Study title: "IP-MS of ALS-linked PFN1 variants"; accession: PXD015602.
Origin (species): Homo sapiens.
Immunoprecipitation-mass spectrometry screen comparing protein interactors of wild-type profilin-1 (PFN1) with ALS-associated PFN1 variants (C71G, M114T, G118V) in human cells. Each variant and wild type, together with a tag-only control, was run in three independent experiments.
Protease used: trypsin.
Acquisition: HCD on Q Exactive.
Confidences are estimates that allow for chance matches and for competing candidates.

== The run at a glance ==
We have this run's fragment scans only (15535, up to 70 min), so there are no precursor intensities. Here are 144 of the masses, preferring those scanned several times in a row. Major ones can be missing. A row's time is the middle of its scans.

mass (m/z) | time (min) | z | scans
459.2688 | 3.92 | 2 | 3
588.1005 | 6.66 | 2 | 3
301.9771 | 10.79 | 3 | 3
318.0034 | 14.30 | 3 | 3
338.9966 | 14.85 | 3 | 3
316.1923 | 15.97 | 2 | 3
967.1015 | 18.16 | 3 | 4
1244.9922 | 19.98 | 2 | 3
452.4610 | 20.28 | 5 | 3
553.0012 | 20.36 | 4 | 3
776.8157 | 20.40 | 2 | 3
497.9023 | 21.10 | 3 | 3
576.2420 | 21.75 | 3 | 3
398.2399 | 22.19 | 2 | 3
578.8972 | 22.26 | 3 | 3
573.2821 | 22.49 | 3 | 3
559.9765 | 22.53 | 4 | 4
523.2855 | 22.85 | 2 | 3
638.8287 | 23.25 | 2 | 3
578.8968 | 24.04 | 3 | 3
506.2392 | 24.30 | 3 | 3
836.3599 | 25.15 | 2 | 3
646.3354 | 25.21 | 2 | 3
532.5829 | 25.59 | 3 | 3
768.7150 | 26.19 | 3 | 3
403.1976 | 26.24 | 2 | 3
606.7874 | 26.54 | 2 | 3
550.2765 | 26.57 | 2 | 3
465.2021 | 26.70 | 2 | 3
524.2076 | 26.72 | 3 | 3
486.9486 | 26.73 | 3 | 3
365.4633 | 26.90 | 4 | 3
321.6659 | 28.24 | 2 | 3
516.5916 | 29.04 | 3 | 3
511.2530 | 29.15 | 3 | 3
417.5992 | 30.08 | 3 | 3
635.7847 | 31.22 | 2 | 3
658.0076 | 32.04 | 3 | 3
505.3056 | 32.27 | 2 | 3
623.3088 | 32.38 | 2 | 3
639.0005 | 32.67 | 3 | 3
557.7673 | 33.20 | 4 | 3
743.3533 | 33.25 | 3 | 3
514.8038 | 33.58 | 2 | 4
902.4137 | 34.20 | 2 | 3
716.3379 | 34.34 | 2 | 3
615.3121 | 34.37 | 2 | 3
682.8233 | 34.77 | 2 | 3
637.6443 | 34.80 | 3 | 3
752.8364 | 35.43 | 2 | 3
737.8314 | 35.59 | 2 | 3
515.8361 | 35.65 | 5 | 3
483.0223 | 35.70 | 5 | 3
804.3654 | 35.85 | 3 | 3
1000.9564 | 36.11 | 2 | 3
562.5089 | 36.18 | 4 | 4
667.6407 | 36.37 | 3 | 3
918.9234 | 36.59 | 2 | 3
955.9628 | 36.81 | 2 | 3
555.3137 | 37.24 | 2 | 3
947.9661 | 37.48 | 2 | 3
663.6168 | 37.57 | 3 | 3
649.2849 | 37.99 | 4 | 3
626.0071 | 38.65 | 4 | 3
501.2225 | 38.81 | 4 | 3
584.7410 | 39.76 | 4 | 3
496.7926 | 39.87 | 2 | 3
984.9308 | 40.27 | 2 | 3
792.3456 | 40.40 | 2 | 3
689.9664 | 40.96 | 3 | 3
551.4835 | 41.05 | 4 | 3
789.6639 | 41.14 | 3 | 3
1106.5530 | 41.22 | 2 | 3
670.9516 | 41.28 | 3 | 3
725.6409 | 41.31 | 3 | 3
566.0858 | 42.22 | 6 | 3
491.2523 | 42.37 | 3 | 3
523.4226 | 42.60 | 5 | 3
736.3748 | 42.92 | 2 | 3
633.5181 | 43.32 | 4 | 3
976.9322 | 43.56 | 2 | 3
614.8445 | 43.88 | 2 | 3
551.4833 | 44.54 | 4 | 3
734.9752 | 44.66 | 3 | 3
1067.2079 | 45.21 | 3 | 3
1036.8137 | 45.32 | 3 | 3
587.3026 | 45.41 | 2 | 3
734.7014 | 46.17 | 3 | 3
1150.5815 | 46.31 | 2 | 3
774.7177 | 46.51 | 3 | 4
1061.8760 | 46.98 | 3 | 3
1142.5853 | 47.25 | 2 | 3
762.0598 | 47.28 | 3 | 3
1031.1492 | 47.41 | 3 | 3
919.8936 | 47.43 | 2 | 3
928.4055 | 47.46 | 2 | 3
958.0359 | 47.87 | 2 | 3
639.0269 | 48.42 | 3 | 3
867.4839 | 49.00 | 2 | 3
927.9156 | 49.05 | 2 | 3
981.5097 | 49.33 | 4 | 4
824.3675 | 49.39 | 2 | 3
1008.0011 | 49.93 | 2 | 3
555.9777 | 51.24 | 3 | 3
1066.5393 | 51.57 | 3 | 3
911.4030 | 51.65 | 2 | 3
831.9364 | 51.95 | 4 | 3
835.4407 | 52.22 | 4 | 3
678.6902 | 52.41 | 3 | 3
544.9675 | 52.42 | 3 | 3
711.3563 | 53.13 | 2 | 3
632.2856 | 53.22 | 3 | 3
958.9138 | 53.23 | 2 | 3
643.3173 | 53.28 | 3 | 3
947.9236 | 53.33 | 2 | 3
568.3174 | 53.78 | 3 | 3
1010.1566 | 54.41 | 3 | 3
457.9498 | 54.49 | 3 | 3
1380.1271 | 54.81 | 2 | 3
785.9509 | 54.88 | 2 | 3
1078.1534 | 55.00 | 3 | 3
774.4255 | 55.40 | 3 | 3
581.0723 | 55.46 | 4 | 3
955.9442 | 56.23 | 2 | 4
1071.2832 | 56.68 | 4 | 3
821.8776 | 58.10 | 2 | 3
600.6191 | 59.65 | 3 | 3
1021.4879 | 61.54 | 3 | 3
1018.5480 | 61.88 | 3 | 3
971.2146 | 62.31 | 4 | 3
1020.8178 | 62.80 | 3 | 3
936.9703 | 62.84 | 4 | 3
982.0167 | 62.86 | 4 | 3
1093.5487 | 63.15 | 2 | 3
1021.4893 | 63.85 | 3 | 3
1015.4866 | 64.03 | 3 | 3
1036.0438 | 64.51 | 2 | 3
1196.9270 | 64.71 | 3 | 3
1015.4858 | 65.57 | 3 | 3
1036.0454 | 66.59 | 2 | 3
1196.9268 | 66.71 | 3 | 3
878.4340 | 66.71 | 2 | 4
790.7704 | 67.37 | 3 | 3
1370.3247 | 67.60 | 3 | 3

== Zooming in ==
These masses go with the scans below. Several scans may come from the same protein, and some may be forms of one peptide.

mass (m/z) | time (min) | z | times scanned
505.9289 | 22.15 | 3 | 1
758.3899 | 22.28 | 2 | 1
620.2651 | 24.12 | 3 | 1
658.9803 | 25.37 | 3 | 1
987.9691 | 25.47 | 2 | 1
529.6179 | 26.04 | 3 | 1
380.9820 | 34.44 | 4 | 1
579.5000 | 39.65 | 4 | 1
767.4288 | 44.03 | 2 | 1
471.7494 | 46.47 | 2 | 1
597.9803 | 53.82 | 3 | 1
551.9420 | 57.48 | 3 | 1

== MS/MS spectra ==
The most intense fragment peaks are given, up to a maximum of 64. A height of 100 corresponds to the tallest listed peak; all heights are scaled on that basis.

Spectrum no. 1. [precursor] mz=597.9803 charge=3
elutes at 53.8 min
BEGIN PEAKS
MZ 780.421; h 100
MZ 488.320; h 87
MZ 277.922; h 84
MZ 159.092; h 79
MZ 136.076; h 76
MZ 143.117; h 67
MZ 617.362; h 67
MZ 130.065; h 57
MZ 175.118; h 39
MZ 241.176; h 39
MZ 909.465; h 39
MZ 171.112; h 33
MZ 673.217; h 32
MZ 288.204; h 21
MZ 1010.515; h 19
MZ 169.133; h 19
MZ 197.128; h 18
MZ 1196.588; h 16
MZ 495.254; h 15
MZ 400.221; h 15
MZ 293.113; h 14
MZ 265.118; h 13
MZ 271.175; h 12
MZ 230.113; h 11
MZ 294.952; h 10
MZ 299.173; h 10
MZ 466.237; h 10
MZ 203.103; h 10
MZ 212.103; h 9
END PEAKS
Top candidate: GLQTPVWTEYESILR
How sure: 0.99
Other possibilities: nothing close
Fragment matches: 780.421 = y6, 488.320 = y4, 159.092 = Imm-W, 136.076 = Imm-Y, 143.117 = a2, 617.362 = y5, 175.118 = y1, 909.465 = y7, 171.112 = b2, 288.204 = y2, 1010.515 = y8, 169.133 = int(PV-CO), 197.128 = int(PV), 1196.588 = y9, 400.221 = b4, 293.113 = int(EY), 265.118 = int(EY-CO), 271.175 = a3, 230.113 = int(QT), 299.173 = b3, 212.103 = int(QT-H2O)

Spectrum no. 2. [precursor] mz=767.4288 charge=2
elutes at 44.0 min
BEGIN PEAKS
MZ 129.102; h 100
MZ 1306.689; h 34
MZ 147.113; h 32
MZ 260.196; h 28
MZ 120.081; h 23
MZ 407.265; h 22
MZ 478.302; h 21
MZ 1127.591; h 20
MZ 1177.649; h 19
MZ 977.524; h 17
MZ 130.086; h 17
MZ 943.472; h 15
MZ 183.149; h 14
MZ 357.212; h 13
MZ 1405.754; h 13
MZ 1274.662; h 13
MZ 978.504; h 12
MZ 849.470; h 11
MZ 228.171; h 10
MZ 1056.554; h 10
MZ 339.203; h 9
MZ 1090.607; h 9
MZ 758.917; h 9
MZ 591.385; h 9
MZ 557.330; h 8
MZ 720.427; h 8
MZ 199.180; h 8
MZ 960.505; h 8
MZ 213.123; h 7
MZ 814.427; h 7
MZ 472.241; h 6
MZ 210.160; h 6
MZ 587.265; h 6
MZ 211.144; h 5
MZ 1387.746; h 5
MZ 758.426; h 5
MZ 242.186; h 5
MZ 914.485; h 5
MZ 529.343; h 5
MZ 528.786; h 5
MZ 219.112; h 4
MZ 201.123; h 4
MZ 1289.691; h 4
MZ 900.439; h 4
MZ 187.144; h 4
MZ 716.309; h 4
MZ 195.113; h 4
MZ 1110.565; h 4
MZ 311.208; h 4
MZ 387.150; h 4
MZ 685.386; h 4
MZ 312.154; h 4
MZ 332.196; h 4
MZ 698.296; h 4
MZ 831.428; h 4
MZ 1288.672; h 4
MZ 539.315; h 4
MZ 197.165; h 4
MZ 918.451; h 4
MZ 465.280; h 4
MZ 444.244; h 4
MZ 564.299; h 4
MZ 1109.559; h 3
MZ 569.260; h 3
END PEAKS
Top candidate: KVESLQEEIAFLK
How sure: 0.99
Other possibilities: nothing close
Fragment matches: 129.102 = y1-H2O, 1306.689 = y11, 147.113 = y1, 260.196 = y2, 120.081 = Imm-F, 407.265 = y3, 478.302 = y4, 1127.591 = b10, 1177.649 = y10, 977.524 = y8, 130.086 = y1-NH3, 943.472 = b8, 357.212 = b3, 1405.754 = y12, 1274.662 = b11, 849.470 = y7, 228.171 = b2, 1056.554 = b9, 339.203 = b3-H2O, 1090.607 = y9, 758.917 = parent-NH3++, 591.385 = y5, 557.330 = b5, 720.427 = y6, 960.505 = y8-NH3, 814.427 = b7, 472.241 = b8++, 210.160 = b2-H2O, 211.144 = b2-NH3, 1387.746 = b12, 758.426 = parent-H2O++, 242.186 = y2-H2O, 528.786 = b9++, 219.112 = int(AF), 201.123 = int(SL), 1110.565 = b10-NH3, 387.150 = int(QEE), 685.386 = b6, 332.196 = int(IAF), 1288.672 = y11-H2O, 539.315 = b5-H2O, 444.244 = b4, 564.299 = b10++

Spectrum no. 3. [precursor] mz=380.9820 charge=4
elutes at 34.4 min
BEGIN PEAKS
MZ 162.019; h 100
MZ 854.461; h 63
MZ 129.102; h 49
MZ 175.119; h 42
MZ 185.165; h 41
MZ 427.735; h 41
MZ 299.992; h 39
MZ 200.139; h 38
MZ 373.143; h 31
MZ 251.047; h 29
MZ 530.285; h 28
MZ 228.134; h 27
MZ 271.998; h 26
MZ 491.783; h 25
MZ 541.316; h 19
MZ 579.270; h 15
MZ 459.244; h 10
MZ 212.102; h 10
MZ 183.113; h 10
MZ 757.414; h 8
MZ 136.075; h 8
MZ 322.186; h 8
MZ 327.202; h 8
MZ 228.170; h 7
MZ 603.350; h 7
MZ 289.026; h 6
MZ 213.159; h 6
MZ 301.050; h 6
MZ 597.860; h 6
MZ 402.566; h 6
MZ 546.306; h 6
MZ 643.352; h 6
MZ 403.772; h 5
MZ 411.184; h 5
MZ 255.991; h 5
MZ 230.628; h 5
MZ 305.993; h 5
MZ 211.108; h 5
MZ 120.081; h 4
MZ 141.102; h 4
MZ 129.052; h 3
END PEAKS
Top candidate: VLNIVKPNIAHFR
How sure: 0.99
Other possibilities: nothing close
Fragment matches: 854.461 = y7, 175.119 = y1, 185.165 = a2, 427.735 = y7++, 530.285 = y4, 491.783 = y8++, 541.316 = y9++, 459.244 = y3, 757.414 = y6, 322.186 = y2, 327.202 = b3, 213.159 = b2, 597.860 = y10++, 120.081 = Imm-F

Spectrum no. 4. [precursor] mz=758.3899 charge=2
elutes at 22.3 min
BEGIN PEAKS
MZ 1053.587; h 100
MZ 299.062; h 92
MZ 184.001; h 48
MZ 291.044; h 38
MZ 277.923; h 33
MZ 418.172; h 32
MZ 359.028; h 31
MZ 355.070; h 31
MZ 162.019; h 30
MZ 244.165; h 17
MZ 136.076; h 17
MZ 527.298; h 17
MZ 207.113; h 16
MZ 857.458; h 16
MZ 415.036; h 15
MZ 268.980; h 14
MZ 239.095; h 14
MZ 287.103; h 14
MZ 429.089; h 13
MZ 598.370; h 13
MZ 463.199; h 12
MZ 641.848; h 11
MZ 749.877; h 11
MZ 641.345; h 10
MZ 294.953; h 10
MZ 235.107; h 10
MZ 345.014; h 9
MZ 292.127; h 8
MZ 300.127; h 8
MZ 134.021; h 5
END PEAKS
Top candidate: YAGGNPVC[Carbamidomethyl]VRPTPK
How sure: 0.90
Other possibilities: nothing close
Fragment matches: 1053.587 = y9, 244.165 = y2, 136.076 = Imm-Y, 527.298 = y9++, 207.113 = a2, 857.458 = y7, 598.370 = y5, 463.199 = b5, 641.848 = y12++ iso1, 749.877 = parent-NH3++, 641.345 = y12++, 235.107 = b2, 292.127 = b3, 300.127 = int(AGGN)

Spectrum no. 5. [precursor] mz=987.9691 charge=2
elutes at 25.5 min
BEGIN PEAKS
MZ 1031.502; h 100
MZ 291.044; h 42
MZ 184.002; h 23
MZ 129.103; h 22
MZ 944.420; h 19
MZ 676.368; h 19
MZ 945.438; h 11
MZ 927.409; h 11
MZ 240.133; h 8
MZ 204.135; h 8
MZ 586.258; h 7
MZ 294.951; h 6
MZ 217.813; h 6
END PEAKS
Top candidate: DSEKENQIPEEAGSSGLGK
How sure: 0.60
Other possibilities: nothing close
Fragment matches: 1031.502 = y11, 129.103 = y1-H2O, 944.420 = b8, 676.368 = y8, 927.409 = b8-NH3, 204.135 = y2

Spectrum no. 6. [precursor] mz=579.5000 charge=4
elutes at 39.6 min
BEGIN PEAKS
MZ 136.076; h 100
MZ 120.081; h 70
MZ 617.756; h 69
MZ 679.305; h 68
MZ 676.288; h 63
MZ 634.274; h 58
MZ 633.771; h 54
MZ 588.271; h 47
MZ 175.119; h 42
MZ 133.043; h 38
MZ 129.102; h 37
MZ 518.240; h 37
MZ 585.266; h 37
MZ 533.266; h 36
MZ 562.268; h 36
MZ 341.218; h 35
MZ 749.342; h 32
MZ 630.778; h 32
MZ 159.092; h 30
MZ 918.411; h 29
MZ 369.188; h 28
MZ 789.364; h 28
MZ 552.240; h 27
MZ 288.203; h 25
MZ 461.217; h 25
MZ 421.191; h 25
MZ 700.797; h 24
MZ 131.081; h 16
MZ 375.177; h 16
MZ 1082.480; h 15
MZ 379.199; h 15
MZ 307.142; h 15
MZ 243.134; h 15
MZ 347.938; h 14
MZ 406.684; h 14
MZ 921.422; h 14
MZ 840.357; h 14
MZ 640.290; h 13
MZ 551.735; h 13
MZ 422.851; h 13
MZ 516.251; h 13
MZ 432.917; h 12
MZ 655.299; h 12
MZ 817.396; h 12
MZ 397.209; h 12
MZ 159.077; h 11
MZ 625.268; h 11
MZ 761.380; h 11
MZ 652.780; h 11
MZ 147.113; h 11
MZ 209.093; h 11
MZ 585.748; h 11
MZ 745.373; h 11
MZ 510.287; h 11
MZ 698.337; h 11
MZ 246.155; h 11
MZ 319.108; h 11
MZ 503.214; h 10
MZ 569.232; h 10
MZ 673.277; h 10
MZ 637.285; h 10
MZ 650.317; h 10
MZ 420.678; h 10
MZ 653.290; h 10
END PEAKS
Top candidate: KM[Oxidation]QNWC[Carbamidomethyl]PSWSEDETLC[Carbamidomethyl]AR at M+1
How sure: 0.40
Other possibilities: nothing close
Fragment matches: 617.756 = b9++, 634.274 = y10++ iso1, 633.771 = y10++, 175.119 = y1, 133.043 = Imm-C(cam), 518.240 = b4, 159.092 = Imm-W, 375.177 = y6++, 625.268 = y10-NH3++, 246.155 = y2

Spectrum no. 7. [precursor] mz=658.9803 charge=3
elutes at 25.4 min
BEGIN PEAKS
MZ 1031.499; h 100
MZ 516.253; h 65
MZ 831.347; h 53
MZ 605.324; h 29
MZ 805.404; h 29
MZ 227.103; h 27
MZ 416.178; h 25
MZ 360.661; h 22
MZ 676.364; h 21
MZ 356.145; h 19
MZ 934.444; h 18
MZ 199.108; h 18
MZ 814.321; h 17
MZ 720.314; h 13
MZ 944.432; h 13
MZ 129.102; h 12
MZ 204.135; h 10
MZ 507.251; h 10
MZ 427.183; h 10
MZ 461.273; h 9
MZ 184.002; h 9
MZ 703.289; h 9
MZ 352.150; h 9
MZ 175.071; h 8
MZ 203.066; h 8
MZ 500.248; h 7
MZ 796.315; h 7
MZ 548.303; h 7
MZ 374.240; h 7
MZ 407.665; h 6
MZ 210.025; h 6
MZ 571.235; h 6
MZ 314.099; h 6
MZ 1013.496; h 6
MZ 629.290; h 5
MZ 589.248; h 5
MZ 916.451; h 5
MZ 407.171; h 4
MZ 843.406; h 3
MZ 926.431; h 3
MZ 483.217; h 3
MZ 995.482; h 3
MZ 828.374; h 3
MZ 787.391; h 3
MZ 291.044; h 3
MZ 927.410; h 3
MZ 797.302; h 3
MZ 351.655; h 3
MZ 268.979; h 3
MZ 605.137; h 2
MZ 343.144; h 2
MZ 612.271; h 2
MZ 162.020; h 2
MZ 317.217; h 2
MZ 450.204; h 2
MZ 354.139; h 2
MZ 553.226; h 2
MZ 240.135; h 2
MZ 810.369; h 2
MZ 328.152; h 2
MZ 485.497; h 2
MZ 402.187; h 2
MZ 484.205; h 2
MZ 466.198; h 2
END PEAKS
Top candidate: DSEKENQIPEEAGSSGLGK
How sure: 0.99
Other possibilities: nothing close
Fragment matches: 1031.499 = y11, 516.253 = y11++, 831.347 = b7, 605.324 = y7, 805.404 = y9, 227.103 = int(PE), 416.178 = b7++, 676.364 = y8, 356.145 = int(PEE), 934.444 = y10, 199.108 = int(PE-CO), 814.321 = b7-NH3, 944.432 = b8, 129.102 = y1-H2O, 204.135 = y2, 507.251 = y11-H2O++, 427.183 = int(PEEA), 461.273 = y5, 703.289 = b6, 352.150 = b6++, 175.071 = a2, 203.066 = b2, 500.248 = int(KENQ), 548.303 = y6, 374.240 = y4, 407.665 = b7-NH3++, 571.235 = b5-H2O, 314.099 = b3-H2O, 1013.496 = y11-H2O, 589.248 = b5, 407.171 = b7-H2O++, 787.391 = y9-H2O, 927.410 = b8-NH3, 343.144 = b6-H2O++, 317.217 = y3, 484.205 = int(PEEAG)

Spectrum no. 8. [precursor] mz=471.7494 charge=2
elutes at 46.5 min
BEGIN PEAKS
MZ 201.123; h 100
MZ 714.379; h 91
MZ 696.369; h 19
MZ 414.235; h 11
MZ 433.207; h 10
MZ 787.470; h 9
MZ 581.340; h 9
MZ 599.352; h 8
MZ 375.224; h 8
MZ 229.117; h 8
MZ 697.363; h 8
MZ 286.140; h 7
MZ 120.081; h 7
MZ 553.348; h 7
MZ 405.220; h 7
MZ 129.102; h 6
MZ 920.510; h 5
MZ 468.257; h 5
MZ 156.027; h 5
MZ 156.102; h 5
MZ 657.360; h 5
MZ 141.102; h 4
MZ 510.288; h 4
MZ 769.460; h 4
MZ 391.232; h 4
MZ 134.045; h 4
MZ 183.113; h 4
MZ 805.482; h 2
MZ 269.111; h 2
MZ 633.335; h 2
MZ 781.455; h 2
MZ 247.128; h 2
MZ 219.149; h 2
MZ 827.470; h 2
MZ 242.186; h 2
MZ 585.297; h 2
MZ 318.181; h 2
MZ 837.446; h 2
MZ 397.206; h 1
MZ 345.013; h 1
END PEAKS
Top candidate: DIGFIKLD with a sodium ion in place of a proton (+21.982 Da) (unlocalised)
How sure: 0.90
Other possibilities: nothing close
Fragment matches: 201.123 = a2, 714.379 = y6, 696.369 = y6-H2O, 414.235 = y7++, 433.207 = b4, 787.470 = b7, 229.117 = b2, 286.140 = b3, 120.081 = Imm-F, 156.027 = y1, 657.360 = y5, 510.288 = y4, 769.460 = b7-H2O, 269.111 = y2, 827.470 = y7, 242.186 = int(IK), 318.181 = int(IGF), 397.206 = y3

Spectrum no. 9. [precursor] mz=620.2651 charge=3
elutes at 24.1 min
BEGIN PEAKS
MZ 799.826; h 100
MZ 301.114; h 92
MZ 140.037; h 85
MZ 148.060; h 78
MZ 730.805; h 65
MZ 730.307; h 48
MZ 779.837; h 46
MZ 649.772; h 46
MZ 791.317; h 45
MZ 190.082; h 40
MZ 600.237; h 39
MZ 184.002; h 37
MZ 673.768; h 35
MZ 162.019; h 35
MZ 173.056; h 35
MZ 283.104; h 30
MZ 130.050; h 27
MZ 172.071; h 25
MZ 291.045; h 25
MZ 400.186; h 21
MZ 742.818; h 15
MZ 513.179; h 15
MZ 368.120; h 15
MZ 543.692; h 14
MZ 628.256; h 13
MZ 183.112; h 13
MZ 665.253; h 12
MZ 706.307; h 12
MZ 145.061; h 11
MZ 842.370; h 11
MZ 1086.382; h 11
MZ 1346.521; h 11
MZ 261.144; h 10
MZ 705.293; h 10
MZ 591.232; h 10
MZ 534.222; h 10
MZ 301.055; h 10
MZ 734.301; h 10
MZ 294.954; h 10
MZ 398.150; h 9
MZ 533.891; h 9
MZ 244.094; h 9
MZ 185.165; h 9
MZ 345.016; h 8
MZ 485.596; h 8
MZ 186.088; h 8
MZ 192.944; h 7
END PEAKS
Top candidate: DGQVINETSQHHDDLE + a sodium ion in place of a proton (+21.982 Da) (site open)
How sure: 0.90
Other possibilities: nothing close
Fragment matches: 799.826 = b14++, 301.114 = b3, 148.060 = y1, 730.805 = y12++ iso1, 730.307 = y12++, 779.837 = y13++, 791.317 = b14-NH3++, 673.768 = y11++, 173.056 = b2, 283.104 = b3-H2O, 130.050 = y1-H2O, 400.186 = b4, 513.179 = y4, 665.253 = y11-NH3++, 145.061 = a2, 1346.521 = y11, 261.144 = y2, 398.150 = y3, 244.094 = int(NE), 186.088 = int(GQ)

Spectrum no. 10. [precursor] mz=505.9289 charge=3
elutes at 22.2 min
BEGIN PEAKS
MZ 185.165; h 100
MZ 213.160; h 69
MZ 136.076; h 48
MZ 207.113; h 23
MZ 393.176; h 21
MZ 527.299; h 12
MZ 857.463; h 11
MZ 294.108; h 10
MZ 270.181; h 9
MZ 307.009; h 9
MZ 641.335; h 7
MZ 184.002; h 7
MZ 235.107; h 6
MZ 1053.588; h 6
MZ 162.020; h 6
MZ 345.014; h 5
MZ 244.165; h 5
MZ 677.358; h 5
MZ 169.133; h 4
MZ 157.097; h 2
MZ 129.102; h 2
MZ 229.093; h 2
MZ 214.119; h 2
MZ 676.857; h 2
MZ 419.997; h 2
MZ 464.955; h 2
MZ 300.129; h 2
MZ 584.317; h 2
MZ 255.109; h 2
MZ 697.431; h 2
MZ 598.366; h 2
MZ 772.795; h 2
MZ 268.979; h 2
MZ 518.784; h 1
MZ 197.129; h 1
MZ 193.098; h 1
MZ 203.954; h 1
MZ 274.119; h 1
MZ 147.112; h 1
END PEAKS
The same neutral mass as scan 4, at another charge and at about the same time. The peaks in common include that scan's b2, y2, y5, y7, y9, y9++ and y12++.
Top candidate: YAGGNPVC[Carbamidomethyl]VRPTPK
How sure: 0.99
Other possibilities: nothing close
Fragment matches: 136.076 = Imm-Y, 207.113 = a2, 527.299 = y9++, 857.463 = y7, 641.335 = y12++, 235.107 = b2, 1053.588 = y9, 244.165 = y2, 129.102 = y1-H2O, 229.093 = int(GGN), 676.857 = y13++, 300.129 = int(AGGN), 584.317 = y10++, 697.431 = y6, 598.366 = y5, 518.784 = y9-NH3++, 274.119 = b3-H2O, 147.112 = y1

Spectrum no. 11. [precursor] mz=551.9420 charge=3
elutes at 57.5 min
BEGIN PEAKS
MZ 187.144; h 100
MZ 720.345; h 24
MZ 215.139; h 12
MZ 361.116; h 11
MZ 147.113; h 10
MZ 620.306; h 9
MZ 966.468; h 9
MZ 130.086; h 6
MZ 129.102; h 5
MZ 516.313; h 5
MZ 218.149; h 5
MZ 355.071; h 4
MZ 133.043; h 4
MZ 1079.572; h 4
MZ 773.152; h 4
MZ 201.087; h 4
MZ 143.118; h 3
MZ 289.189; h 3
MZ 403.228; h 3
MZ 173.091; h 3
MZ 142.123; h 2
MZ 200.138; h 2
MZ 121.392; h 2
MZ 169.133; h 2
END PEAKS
Top candidate: TIAEC[Carbamidomethyl]LADELINAAK with a sodium ion in place of a proton (+21.982 Da) (unlocalised)
How sure: 0.90
Other possibilities: nothing close
Fragment matches: 187.144 = a2, 720.345 = y13++, 215.139 = b2, 361.116 = int(AEC[Carbamidomethyl]), 147.113 = y1, 620.306 = y11++, 130.086 = y1-NH3, 129.102 = y1-H2O, 516.313 = y5, 218.149 = y2, 133.043 = Imm-C(cam), 1079.572 = y10, 201.087 = int(AE), 289.189 = y3, 403.228 = y4, 173.091 = int(AE-CO), 200.138 = y2-H2O

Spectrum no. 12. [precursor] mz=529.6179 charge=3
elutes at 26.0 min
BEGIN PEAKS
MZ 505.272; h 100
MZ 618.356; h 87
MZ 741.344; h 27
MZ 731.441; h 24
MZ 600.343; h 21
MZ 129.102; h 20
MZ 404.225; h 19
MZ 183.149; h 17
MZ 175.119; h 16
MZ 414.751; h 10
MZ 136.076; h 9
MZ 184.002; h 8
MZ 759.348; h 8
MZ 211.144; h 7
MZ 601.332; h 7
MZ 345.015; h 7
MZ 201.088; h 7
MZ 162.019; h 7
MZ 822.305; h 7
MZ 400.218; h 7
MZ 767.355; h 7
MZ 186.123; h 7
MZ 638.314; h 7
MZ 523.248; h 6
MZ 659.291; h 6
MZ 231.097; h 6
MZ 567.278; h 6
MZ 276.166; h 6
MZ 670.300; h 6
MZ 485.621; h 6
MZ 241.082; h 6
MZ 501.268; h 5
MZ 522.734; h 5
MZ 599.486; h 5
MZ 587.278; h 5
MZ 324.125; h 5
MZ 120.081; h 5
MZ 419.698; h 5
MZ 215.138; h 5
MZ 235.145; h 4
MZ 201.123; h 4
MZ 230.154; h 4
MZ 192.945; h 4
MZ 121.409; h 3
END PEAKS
Top candidate: EETKAEAPLLTQTR
How sure: 0.99
Other possibilities: nothing close
Fragment matches: 505.272 = y4, 618.356 = y5, 741.344 = b7-H2O, 731.441 = y6, 600.343 = y5-H2O, 404.225 = y3, 183.149 = int(PL-CO), 175.119 = y1, 414.751 = y7++, 759.348 = b7, 211.144 = int(PL), 601.332 = y5-NH3, 201.088 = int(AE), 400.218 = int(KAEA), 231.097 = a2, 276.166 = y2, 670.300 = b6-H2O, 241.082 = b2-H2O, 419.698 = b8-H2O++, 215.138 = int(LT)

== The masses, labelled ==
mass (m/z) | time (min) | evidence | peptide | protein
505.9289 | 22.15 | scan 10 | YAGGNPVC[Carbamidomethyl]VRPTPK | PCLAF
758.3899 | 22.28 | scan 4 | YAGGNPVC[Carbamidomethyl]VRPTPK | PCLAF
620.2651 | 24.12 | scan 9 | DGQVINETSQHHDDLE + a sodium ion in place of a proton (+21.982 Da) (site open) | VIM
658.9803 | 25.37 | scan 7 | DSEKENQIPEEAGSSGLGK | PCLAF
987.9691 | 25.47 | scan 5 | DSEKENQIPEEAGSSGLGK (uncertain) | PCLAF, if the peptide is right
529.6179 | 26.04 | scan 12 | EETKAEAPLLTQTR | SCNM1
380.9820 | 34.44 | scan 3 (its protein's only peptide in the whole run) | VLNIVKPNIAHFR | TAMM41 (rests on one peptide)
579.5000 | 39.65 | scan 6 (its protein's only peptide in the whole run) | KM[Oxidation]QNWC[Carbamidomethyl]PSWSEDETLC[Carbamidomethyl]AR at M+1 (only a guess) | EIF2A, if the peptide is right (rests on one peptide)
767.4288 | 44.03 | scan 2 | KVESLQEEIAFLK | VIM
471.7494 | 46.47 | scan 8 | DIGFIKLD, carrying a sodium ion in place of a proton (+21.982 Da) at an undetermined site | RPS29
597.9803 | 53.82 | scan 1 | GLQTPVWTEYESILR | FUOM
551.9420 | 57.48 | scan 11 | TIAEC[Carbamidomethyl]LADELINAAK, carrying a sodium ion in place of a proton (+21.982 Da) at an undetermined site | RPS5

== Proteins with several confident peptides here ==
- Scans 2 and 9: 2 peptides of Vimentin (VIM, P08670). These scans cover residues 223-235 and 451-466 of its 466 residues.
- Scans 4, 7 and 10: 2 peptides of PCNA-associated factor (PCLAF, Q15004). These scans cover residues 47-60 and 75-93 of its 111 residues. Scan 5 may belong here too.